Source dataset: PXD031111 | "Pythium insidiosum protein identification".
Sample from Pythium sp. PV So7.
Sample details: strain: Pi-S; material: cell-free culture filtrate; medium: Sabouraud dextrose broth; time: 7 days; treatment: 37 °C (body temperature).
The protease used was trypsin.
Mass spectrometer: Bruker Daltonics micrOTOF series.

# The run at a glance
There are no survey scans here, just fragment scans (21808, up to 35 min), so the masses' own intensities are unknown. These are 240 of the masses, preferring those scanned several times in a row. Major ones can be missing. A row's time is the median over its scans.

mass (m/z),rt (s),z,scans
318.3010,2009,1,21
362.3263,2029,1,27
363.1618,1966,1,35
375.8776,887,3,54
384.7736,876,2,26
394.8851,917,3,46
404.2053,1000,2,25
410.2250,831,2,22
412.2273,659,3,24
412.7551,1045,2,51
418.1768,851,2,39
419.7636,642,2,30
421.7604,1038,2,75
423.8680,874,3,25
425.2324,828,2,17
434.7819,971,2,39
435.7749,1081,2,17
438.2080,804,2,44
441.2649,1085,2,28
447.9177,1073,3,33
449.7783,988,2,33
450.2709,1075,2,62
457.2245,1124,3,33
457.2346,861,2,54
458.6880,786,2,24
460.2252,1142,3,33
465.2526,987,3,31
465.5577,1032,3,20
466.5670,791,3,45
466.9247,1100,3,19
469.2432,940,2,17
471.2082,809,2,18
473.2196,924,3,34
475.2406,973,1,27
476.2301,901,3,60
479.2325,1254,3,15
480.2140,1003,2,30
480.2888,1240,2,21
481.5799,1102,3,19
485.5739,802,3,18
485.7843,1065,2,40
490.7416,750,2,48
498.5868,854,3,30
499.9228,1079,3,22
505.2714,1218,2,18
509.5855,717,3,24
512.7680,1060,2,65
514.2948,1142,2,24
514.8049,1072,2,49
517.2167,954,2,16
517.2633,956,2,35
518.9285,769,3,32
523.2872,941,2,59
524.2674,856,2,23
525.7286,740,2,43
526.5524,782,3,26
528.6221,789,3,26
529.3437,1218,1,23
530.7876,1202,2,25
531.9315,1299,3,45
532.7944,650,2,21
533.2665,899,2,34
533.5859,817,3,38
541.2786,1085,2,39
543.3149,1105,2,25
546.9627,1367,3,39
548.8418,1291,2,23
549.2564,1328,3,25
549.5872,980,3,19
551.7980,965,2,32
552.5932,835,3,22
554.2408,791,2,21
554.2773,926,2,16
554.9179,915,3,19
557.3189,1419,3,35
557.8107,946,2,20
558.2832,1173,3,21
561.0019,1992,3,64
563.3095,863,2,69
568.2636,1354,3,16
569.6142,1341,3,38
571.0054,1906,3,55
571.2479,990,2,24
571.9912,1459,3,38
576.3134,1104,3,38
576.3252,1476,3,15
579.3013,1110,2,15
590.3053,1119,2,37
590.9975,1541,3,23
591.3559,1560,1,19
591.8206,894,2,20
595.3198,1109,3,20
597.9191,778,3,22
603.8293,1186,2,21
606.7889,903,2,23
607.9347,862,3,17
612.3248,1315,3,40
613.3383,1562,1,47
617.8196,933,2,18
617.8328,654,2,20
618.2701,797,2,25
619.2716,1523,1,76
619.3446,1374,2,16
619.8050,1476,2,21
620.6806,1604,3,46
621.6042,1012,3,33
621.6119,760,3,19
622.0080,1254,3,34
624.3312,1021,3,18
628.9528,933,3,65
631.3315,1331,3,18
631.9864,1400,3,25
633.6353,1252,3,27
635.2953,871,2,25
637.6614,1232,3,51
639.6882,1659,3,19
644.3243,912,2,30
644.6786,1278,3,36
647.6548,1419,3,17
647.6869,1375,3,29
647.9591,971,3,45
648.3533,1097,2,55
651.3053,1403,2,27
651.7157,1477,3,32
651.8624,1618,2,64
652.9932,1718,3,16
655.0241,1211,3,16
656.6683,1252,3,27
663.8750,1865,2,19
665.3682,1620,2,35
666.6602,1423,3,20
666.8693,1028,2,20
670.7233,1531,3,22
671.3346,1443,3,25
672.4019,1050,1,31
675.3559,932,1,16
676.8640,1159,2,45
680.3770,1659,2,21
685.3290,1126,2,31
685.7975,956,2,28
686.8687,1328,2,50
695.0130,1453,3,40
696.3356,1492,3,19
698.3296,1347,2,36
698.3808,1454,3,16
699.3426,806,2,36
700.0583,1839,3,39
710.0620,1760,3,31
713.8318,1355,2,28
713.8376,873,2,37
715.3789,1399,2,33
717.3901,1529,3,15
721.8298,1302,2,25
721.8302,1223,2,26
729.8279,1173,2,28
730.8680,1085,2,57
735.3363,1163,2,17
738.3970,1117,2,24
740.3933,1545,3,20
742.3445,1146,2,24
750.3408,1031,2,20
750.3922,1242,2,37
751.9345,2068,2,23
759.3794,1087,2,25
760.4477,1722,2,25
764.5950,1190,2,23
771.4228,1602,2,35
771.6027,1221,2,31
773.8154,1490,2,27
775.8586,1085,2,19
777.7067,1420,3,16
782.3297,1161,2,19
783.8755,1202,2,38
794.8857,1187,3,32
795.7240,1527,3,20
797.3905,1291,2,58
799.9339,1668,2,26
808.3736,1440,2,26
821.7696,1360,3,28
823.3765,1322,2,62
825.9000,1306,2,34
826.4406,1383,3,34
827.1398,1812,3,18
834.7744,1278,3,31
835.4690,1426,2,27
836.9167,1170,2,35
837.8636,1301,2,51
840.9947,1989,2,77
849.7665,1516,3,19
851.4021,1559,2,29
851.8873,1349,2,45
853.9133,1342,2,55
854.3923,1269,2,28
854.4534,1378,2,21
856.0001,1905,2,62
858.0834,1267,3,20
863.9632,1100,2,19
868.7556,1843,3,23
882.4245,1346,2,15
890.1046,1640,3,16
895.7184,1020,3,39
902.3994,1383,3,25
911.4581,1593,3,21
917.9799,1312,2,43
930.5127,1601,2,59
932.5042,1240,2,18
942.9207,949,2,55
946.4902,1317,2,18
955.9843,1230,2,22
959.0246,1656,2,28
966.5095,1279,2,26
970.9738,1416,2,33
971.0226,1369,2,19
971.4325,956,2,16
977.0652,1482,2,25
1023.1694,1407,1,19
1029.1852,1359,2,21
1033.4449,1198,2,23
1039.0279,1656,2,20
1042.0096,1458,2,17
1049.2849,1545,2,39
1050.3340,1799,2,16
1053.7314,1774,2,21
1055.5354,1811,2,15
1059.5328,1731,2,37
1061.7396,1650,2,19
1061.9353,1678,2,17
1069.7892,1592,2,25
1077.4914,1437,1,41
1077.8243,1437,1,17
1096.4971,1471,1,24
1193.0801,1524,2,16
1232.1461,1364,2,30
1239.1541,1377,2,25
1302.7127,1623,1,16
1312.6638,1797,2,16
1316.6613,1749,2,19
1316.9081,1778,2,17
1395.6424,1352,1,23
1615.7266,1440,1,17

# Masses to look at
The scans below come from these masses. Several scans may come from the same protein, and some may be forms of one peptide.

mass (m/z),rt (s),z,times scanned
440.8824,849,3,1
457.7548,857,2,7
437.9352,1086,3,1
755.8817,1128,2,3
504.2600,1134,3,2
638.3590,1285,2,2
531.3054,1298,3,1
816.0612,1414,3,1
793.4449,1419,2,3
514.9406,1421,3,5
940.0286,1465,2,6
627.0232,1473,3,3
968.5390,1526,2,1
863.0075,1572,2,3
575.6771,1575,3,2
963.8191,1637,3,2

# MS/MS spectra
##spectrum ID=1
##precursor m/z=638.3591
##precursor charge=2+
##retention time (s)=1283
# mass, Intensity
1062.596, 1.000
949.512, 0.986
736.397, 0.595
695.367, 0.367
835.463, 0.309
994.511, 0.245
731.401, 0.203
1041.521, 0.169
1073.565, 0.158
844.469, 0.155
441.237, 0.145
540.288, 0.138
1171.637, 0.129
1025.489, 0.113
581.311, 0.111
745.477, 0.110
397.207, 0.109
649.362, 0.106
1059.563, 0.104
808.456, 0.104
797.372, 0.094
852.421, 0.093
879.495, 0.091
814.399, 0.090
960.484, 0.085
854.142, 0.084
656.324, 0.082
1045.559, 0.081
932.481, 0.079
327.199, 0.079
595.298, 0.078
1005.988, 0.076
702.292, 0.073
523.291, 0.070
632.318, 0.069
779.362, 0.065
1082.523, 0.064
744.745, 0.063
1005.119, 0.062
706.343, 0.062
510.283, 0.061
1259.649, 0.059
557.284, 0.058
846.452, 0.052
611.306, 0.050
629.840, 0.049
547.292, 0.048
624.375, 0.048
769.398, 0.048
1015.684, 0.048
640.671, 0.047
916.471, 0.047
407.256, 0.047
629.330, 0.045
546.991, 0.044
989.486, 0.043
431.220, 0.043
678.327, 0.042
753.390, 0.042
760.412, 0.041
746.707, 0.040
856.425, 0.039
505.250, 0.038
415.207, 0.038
Ions assigned: 649.362 (y5), 736.397 (y6), 835.463 (y7), 949.512 (y8), 1062.596 (y9), 327.199 (b3), 441.237 (b4), 932.481 (y8-NH3), 1045.559 (y9-NH3), 523.291 (b5-NH3), 852.421 (b8-NH3), 629.840 (precursor-NH3²⁺)
Best match: NVINVSNQLFK (confident)

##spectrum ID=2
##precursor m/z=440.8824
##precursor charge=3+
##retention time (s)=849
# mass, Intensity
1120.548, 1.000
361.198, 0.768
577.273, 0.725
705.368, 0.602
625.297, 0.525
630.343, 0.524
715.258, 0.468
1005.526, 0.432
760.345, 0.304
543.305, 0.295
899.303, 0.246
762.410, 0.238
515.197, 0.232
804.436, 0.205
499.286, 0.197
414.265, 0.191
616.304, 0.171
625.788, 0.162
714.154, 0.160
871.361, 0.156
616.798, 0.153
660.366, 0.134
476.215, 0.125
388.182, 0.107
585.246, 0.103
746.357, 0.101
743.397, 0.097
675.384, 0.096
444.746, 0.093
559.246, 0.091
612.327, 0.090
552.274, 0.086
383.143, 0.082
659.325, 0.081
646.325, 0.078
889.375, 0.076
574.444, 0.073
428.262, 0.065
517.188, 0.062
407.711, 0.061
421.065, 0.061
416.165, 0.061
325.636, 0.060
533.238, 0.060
Ions assigned: 361.198 (y2), 577.273 (y4), 705.368 (y5), 804.436 (y6), 1120.548 (y9), 625.297 (y10²⁺), 517.188 (b5)
Best match: AEDSNVKTDWR (confident)

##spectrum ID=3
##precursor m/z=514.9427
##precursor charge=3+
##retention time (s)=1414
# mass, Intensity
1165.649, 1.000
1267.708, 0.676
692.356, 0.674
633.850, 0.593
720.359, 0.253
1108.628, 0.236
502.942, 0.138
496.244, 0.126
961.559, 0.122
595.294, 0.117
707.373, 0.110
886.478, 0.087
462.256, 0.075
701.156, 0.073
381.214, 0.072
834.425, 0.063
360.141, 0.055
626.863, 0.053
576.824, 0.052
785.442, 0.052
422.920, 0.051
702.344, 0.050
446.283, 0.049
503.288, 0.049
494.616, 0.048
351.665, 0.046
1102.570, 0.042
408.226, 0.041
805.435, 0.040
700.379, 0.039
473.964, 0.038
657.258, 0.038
Ions assigned: 381.214 (y3), 496.244 (y4), 692.356 (y6), 805.435 (y7), 961.559 (y8), 1108.628 (y9), 1165.649 (y10), 633.850 (y11²⁺), 707.373 (y12²⁺), 720.359 (b6-H2O), 834.425 (b7-NH3)
Best match: EFTGFRIPVDFSK (confident)

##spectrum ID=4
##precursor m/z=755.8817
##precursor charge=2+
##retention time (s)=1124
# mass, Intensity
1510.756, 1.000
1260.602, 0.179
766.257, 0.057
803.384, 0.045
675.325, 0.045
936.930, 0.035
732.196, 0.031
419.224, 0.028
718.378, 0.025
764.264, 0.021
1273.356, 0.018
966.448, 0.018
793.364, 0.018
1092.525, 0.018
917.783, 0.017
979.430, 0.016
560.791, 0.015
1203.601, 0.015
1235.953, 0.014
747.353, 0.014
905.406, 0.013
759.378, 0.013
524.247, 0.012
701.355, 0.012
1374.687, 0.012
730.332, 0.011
Ions assigned: 419.224 (y4), 1260.602 (y11), 793.364 (b7), 1092.525 (b9), 701.355 (y6-NH3)
Best match: HIGPC(cam)EVWLGNTK (probable)

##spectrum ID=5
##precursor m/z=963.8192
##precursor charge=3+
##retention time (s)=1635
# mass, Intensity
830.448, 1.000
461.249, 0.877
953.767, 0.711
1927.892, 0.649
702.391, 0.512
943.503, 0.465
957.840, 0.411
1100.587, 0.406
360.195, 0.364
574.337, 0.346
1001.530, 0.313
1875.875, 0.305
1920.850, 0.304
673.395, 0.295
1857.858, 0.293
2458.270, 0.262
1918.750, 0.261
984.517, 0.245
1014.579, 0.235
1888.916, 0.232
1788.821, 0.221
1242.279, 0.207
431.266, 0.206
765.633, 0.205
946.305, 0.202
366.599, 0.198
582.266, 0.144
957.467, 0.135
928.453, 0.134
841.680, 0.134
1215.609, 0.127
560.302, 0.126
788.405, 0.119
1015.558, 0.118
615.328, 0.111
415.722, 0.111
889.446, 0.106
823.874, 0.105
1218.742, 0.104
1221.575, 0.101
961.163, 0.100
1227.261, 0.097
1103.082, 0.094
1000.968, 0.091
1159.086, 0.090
Ions assigned: -
Best match: unknown

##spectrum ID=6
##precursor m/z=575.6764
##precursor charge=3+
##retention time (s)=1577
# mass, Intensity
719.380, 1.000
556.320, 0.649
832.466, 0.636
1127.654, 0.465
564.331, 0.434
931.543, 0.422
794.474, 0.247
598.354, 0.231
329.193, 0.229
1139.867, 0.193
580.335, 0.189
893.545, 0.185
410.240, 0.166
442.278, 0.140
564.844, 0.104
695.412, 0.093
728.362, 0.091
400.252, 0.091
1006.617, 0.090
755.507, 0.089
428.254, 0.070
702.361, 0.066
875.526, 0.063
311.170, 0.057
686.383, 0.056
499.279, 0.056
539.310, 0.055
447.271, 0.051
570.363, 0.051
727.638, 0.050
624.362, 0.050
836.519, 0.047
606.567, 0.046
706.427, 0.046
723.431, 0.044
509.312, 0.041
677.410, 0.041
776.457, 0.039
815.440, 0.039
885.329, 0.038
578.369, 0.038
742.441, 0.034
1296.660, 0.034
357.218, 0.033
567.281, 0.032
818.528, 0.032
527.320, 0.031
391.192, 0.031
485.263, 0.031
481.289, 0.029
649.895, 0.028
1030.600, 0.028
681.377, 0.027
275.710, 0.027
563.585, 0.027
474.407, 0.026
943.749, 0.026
Ions assigned: 329.193 (y3), 442.278 (y4), 556.320 (y5), 719.380 (y6), 832.466 (y7), 931.543 (y8), 1030.600 (y9), 1127.654 (y10), 564.331 (y10²⁺), 742.441 (y14²⁺), 428.254 (b5), 485.263 (b6), 598.354 (b7), 695.412 (b8), 794.474 (b9), 893.545 (b10), 1006.617 (b11), 702.361 (y6-NH3), 815.440 (y7-NH3), 311.170 (b4-H2O), 410.240 (b5-H2O), 580.335 (b7-H2O), 776.457 (b9-H2O), 875.526 (b10-H2O), 400.252 (a5), 570.363 (a7), 686.383 (internal PVVLYN)
Best match: AVASVGLPVVLYNIPGR (confident)

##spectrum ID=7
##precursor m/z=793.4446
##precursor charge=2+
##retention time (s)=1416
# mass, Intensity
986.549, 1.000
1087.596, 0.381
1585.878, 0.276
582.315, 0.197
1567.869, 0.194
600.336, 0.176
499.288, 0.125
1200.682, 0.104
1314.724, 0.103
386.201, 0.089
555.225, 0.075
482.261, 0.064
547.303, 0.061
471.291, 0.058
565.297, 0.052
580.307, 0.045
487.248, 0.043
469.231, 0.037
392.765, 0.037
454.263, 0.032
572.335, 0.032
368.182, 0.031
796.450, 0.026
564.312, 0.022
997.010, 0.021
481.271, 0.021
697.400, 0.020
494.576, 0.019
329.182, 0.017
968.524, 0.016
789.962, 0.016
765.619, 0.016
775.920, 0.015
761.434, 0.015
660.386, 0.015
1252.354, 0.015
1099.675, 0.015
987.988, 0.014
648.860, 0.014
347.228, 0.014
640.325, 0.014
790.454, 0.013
Ions assigned: 347.228 (y3), 547.303 (y5), 660.386 (y6), 761.434 (y7), 986.549 (y9), 1087.596 (y10), 1200.682 (y11), 1314.724 (y12), 386.201 (b4), 499.288 (b5), 600.336 (b6), 697.400 (b7), 968.524 (y9-H2O), 648.860 (y12-H2O²⁺), 481.271 (b5-H2O), 482.261 (b5-NH3), 582.315 (b6-H2O), 471.291 (a5), 572.335 (a6), 1585.878 (precursor), 329.182 (internal NLT), 640.325 (internal PQTIAE)
Best match: TGINLTPQTIAELSK (confident)

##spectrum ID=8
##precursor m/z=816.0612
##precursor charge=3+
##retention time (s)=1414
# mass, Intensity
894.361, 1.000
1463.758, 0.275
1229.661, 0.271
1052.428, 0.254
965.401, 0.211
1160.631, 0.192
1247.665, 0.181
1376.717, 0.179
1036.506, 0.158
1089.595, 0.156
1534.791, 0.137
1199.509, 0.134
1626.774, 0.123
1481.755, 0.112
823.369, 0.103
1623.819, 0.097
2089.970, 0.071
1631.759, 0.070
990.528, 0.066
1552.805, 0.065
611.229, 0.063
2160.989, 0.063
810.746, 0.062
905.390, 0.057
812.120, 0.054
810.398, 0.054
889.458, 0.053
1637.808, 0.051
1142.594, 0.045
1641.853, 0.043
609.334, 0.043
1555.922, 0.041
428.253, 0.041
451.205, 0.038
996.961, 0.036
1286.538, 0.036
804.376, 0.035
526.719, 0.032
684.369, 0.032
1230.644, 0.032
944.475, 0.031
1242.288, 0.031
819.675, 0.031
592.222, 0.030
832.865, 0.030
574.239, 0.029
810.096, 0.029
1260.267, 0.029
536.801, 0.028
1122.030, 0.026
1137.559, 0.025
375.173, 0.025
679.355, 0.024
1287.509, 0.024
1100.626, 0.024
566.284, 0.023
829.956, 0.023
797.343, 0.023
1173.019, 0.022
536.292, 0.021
Ions assigned: 611.229 (y5), 894.361 (y7), 965.401 (y8), 1052.428 (y9), 526.719 (y9²⁺), 1199.509 (y10), 1286.538 (y11), 1089.595 (b11), 1160.631 (b12), 1247.665 (b13), 1481.755 (b15), 1552.805 (b16), 536.292 (b11-H2O²⁺), 1229.661 (b13-H2O), 1230.644 (b13-NH3), 1376.717 (b14-H2O), 1463.758 (b15-H2O), 1534.791 (b16-H2O)
Best match: SAIAAADKFTIASFSAPWC(cam)GSC(cam)K (probable)

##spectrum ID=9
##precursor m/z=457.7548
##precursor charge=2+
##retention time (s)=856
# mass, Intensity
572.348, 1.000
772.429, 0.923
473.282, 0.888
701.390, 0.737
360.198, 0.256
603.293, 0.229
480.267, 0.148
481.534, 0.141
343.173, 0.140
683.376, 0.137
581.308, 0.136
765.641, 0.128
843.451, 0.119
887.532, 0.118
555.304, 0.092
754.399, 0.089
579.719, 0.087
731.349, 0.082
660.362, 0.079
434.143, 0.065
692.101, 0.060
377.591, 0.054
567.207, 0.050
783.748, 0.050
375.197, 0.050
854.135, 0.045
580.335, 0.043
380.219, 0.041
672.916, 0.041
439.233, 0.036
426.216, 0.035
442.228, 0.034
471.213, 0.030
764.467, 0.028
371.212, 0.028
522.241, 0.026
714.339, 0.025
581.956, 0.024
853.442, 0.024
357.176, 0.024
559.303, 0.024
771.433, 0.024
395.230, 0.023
Ions assigned: 360.198 (y3), 473.282 (y4), 572.348 (y5), 701.390 (y6), 772.429 (y7), 442.228 (b5), 555.304 (b6), 343.173 (y3-NH3), 683.376 (y6-H2O)
Best match: AAAEVLANR (confident)

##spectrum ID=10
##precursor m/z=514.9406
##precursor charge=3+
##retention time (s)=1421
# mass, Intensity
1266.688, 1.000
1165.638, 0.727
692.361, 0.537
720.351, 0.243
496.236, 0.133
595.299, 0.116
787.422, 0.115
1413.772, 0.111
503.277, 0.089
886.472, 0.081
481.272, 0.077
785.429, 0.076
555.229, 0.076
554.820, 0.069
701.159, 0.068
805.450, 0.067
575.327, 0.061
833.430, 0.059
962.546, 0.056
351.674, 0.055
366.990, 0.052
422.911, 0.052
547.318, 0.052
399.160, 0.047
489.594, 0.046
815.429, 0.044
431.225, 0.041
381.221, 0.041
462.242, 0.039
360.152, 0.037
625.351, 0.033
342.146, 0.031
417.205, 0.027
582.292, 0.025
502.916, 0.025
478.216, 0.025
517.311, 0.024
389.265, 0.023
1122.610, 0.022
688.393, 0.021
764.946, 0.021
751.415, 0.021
Same precursor as scan 3 and at about the same time. Shared peaks include scan 3's y4, y6, y7 and y10.
Ions assigned: 496.236 (y4), 595.299 (y5), 692.361 (y6), 805.450 (y7), 481.272 (y8²⁺), 554.820 (y9²⁺), 1165.638 (y10), 1266.688 (y11), 1413.772 (y12), 787.422 (y7-H2O), 360.152 (b3-H2O), 720.351 (b6-H2O), 833.430 (b7-H2O)
Best match: EFTGFRIPVDFSK (confident)

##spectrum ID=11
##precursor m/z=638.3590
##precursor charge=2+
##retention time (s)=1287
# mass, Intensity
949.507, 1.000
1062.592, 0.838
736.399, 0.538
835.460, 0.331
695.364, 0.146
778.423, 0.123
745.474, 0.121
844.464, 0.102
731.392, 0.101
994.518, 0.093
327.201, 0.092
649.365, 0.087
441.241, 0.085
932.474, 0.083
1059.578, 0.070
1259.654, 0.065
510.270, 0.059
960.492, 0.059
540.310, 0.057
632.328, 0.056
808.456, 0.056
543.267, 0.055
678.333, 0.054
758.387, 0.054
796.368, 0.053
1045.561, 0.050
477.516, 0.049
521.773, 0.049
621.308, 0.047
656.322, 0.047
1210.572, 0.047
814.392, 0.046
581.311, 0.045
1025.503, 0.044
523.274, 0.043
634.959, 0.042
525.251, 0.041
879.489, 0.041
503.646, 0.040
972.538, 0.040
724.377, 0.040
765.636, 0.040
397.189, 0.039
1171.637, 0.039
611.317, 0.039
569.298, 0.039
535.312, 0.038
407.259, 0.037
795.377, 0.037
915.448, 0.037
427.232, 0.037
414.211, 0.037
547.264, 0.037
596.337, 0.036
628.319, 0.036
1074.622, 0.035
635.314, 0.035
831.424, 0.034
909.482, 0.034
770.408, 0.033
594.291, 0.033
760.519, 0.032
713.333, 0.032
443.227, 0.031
Same precursor as scan 1 and at about the same time. Shared peaks include scan 1's b3, b4, y5, y6, y7, y8 and y9.
Ions assigned: 407.259 (y3), 535.312 (y4), 649.365 (y5), 736.399 (y6), 835.460 (y7), 949.507 (y8), 1062.592 (y9), 327.201 (b3), 441.241 (b4), 540.310 (b5), 632.328 (y5-NH3), 932.474 (y8-NH3), 1045.561 (y9-NH3), 523.274 (b5-NH3)
Best match: NVINVSNQLFK (confident)

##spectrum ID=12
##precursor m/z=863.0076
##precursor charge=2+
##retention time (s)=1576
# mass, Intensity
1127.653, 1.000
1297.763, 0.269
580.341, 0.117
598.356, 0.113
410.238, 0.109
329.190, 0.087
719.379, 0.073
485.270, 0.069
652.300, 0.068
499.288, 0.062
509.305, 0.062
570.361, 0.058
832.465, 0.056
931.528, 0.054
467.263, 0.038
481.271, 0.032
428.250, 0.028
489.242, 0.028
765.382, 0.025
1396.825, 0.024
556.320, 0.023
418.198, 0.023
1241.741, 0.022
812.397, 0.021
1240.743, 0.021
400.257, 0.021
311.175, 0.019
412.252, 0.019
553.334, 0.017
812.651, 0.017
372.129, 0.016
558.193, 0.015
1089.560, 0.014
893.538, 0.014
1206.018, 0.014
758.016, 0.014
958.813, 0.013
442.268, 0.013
Same neutral mass as scan 6, in a different charge state and at about the same time. The peaks in common include that scan's b7, b10, y3, y5, y6, y7, y8 and y10.
Ions assigned: 329.190 (y3), 556.320 (y5), 719.379 (y6), 832.465 (y7), 931.528 (y8), 1127.653 (y10), 1240.743 (y11), 1297.763 (y12), 428.250 (b5), 485.270 (b6), 598.356 (b7), 893.538 (b10), 1396.825 (b14), 311.175 (b4-H2O), 410.238 (b5-H2O), 467.263 (b6-H2O), 580.341 (b7-H2O), 400.257 (a5), 570.361 (a7), 1241.741 (y11+i)
Best match: AVASVGLPVVLYNIPGR (confident)

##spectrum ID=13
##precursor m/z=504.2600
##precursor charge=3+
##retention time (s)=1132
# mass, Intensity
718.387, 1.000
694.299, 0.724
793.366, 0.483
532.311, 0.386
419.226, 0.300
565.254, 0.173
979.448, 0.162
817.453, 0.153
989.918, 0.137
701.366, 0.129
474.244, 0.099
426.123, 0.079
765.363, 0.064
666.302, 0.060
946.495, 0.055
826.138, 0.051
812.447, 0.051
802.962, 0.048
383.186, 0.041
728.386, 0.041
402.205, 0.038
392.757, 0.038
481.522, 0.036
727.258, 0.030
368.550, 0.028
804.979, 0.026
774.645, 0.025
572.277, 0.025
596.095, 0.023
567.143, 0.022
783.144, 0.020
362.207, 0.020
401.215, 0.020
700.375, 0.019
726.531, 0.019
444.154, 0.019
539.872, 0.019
Ions assigned: 362.207 (y3), 419.226 (y4), 532.311 (y5), 718.387 (y6), 817.453 (y7), 946.495 (y8), 565.254 (b5), 694.299 (b6), 793.366 (b7), 979.448 (b8), 401.215 (y4-H2O), 402.205 (y4-NH3), 700.375 (y6-H2O), 701.366 (y6-NH3), 666.302 (a6), 444.154 (internal GPC(cam)E)
Best match: HIGPC(cam)EVWLGNTK (confident)

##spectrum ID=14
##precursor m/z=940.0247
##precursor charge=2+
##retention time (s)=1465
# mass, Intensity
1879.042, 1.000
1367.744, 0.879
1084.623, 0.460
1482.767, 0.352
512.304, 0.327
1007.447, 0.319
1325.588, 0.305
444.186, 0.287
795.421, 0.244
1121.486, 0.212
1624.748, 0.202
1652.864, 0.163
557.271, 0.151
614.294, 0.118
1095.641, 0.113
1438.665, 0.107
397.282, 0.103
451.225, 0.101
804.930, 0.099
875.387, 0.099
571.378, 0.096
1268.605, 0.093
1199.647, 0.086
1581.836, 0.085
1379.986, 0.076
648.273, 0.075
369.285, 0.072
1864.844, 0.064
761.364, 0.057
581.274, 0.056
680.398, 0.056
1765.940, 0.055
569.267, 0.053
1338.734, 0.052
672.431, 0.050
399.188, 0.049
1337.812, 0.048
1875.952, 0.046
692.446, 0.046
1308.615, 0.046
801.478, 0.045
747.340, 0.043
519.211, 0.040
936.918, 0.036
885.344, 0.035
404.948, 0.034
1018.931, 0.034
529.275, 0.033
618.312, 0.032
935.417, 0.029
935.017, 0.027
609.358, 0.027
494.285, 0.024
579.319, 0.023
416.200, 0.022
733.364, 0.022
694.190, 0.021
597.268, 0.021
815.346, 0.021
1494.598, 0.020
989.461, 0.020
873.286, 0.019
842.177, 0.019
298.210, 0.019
Ions assigned: 571.378 (y5), 672.431 (y6), 801.478 (y7), 494.285 (y9²⁺), 1084.623 (y10), 1199.647 (y11), 1367.744 (y13), 1482.767 (y14), 1581.836 (y15), 1652.864 (y16), 1765.940 (y17), 298.210 (b3), 397.282 (b4), 512.304 (b5), 609.358 (b6), 680.398 (b7), 795.421 (b8), 733.364 (y14-NH3²⁺), 369.285 (a4), 1879.042 (precursor), 399.188 (internal DPSV)
Best match: ILAVDPADPSVETPITIK (confident)

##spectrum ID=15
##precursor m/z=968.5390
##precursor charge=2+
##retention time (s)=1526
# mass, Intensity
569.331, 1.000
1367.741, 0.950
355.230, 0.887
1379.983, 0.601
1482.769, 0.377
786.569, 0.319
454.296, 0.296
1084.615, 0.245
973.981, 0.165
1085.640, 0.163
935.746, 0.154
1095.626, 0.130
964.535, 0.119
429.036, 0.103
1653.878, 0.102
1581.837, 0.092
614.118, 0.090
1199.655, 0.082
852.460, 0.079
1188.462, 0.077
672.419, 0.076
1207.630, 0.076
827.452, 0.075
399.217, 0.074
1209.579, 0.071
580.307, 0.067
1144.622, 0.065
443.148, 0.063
Ions assigned: 672.419 (y6), 1084.615 (y10), 1199.655 (y11), 1367.741 (y13), 1482.769 (y14), 1581.837 (y15), 355.230 (b3), 454.296 (b4), 569.331 (b5), 852.460 (b8)
Best match: (cam)-ILAVDPADPSVETPITIK (possible)

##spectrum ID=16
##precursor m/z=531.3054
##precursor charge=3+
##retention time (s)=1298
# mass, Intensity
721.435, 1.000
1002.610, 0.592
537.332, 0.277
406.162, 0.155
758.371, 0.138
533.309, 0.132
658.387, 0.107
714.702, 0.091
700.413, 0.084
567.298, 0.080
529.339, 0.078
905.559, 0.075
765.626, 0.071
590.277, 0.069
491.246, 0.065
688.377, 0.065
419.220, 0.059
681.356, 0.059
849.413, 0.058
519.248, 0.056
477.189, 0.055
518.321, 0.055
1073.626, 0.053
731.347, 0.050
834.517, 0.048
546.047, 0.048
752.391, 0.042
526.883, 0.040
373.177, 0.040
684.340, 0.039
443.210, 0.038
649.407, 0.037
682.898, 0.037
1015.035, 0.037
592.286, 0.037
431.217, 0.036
Ions assigned: 721.435 (y7), 834.517 (y8), 905.559 (y9), 1002.610 (y10), 1073.626 (y11), 537.332 (y11²⁺), 658.387 (y13²⁺), 406.162 (b3), 519.248 (b4), 590.277 (b5), 758.371 (b7), 491.246 (a4), 443.210 (internal EEIA)
Best match: FEEIAPAIPAHLVGK (confident)

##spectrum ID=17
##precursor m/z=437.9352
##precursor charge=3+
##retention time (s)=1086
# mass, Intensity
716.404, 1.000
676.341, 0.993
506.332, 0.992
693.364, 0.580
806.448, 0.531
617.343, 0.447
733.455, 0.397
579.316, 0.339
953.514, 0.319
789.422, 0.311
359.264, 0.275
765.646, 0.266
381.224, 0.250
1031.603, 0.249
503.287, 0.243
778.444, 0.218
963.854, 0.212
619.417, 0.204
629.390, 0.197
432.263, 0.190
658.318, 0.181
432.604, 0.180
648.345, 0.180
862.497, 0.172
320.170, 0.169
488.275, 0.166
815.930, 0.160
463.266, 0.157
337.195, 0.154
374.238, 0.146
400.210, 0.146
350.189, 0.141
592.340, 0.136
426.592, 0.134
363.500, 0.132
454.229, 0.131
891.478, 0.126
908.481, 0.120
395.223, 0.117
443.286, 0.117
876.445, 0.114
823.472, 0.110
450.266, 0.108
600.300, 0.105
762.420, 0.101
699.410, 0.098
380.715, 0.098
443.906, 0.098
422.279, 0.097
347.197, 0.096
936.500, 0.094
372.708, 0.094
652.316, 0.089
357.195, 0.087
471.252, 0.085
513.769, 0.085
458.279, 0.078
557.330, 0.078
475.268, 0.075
Ions assigned: 359.264 (y3), 506.332 (y4), 619.417 (y5), 733.455 (y6), 862.497 (y7), 592.340 (y10²⁺), 337.195 (b3), 579.316 (b5), 693.364 (b6), 806.448 (b7), 953.514 (b8), 320.170 (b3-NH3), 432.263 (b4-H2O), 676.341 (b6-NH3), 789.422 (b7-NH3), 936.500 (b8-NH3)
Best match: KAHLENIFLVK (confident)

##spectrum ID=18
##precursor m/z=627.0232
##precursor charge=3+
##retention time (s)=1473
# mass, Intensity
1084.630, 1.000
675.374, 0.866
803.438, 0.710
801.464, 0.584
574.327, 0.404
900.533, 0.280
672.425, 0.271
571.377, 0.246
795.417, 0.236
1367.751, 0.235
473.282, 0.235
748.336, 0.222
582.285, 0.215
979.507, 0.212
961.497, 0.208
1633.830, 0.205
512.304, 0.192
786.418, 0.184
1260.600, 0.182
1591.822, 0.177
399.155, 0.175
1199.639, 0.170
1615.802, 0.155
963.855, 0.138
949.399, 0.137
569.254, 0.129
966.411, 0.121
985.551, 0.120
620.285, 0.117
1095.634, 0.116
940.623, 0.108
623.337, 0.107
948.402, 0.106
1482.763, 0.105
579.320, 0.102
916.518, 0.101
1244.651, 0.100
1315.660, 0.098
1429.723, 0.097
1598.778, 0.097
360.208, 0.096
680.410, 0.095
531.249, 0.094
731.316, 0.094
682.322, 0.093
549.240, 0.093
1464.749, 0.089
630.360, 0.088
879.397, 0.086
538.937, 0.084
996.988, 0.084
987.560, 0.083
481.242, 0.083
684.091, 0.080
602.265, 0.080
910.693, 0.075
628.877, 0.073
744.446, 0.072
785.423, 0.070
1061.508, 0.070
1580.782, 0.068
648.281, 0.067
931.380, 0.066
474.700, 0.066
Same neutral mass as scan 14, at another charge and at about the same time. Shared peaks include that scan's b8, y5, y6, y7, y10, y11, y13 and y14.
Ions assigned: 571.377 (y5), 672.425 (y6), 801.464 (y7), 900.533 (y8), 987.560 (y9), 1084.630 (y10), 1199.639 (y11), 1367.751 (y13), 1482.763 (y14), 512.304 (b5), 795.417 (b8), 979.507 (b10), 675.374 (y13-H2O²⁺), 1464.749 (y14-H2O), 961.497 (b10-H2O)
Best match: ILAVDPADPSVETPITIK (confident)

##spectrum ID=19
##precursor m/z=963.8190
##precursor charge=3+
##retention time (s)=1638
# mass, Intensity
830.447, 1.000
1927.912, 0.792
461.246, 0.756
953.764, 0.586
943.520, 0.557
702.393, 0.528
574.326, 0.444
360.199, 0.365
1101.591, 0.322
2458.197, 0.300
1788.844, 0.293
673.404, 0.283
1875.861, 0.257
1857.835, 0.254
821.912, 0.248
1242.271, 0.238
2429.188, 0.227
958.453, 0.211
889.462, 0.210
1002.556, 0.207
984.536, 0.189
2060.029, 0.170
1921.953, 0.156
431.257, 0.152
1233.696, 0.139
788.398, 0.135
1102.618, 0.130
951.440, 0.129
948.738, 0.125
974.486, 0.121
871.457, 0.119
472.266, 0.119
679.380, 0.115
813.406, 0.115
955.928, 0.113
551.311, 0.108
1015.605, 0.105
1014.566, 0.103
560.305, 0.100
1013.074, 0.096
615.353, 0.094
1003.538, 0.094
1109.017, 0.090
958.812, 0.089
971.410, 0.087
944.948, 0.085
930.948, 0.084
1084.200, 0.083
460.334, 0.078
Ions assigned: -
Best match: unknown

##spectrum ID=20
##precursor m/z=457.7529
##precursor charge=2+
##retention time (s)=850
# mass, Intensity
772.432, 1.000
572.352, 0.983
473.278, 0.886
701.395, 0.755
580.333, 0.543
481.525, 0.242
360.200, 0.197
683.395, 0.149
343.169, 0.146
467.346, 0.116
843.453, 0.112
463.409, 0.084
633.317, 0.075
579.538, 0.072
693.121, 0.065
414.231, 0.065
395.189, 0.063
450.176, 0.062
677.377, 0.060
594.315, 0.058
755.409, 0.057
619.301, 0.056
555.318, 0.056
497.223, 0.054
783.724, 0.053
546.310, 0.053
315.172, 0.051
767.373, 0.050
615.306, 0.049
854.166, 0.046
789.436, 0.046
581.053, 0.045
Same precursor as scan 9 and at about the same time. The peaks in common include scan 9's y3, y4, y5, y6 and y7.
Ions assigned: 360.200 (y3), 473.278 (y4), 572.352 (y5), 701.395 (y6), 772.432 (y7), 555.318 (b6), 343.169 (y3-NH3), 755.409 (y7-NH3)
Best match: AAAEVLANR (probable)

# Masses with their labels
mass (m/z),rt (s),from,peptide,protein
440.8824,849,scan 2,AEDSNVKTDWR,Glycoside hydrolase family 5 domain-containing protein (A0AAD5L964)
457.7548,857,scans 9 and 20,AAAEVLANR,Glycoside hydrolase family 5 domain-containing protein (A0AAD5L964)
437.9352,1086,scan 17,KAHLENIFLVK,4-hydroxy-tetrahydrodipicolinate synthase (A0A8K1CH39)
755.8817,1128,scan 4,HIGPC(cam)EVWLGNTK,Chitin-binding type-4 domain-containing protein (A0AAD5L643)
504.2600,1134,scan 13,HIGPC(cam)EVWLGNTK,Chitin-binding type-4 domain-containing protein (A0AAD5L643)
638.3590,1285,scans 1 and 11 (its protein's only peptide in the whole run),NVINVSNQLFK,Uncharacterized protein (A0AAD5Q206) (rests on one peptide)
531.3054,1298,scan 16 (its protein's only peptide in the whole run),FEEIAPAIPAHLVGK,C2 domain-containing protein (A0AAD5LHI0) (rests on one peptide)
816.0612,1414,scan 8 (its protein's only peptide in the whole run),SAIAAADKFTIASFSAPWC(cam)GSC(cam)K,Thioredoxin domain-containing protein (A0AAD5M890) (rests on one peptide)
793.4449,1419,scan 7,TGINLTPQTIAELSK,4-hydroxy-tetrahydrodipicolinate synthase (A0A8K1CH39)
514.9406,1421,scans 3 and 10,EFTGFRIPVDFSK,Chitin-binding type-4 domain-containing protein (A0AAD5L643)
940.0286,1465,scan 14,ILAVDPADPSVETPITIK,Glycoside hydrolase family 5 domain-containing protein (A0AAD5L964)
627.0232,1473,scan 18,ILAVDPADPSVETPITIK,Glycoside hydrolase family 5 domain-containing protein (A0AAD5L964)
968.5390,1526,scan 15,(cam)-ILAVDPADPSVETPITIK (only a guess),"Glycoside hydrolase family 5 domain-containing protein (A0AAD5L964), if the peptide is right"
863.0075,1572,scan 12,AVASVGLPVVLYNIPGR,4-hydroxy-tetrahydrodipicolinate synthase (A0A8K1CH39)
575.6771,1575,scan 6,AVASVGLPVVLYNIPGR,4-hydroxy-tetrahydrodipicolinate synthase (A0A8K1CH39)
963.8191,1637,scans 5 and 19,unassigned,-

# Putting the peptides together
- Scans 2, 9, 14, 18 and 20: 3 peptides of Glycoside hydrolase family 5 domain-containing protein (P43SY_007105, A0AAD5L964, Pythium insidiosum). These scans cover residues 42-59 and 230-249 of its 841 residues. Scan 15 may belong here too.
- Scans 3, 4, 10 and 13: 2 peptides of Chitin-binding type-4 domain-containing protein (P43SY_011244, A0AAD5L643, Pythium insidiosum). These scans cover residues 97-109 and 119-131 of its 290 residues.
- Scans 6, 7, 12 and 17: 3 peptides of 4-hydroxy-tetrahydrodipicolinate synthase (Poli38472_002203, A0A8K1CH39, Pythium oligandrum). These scans cover residues 171-202 and 278-288 of its 338 residues.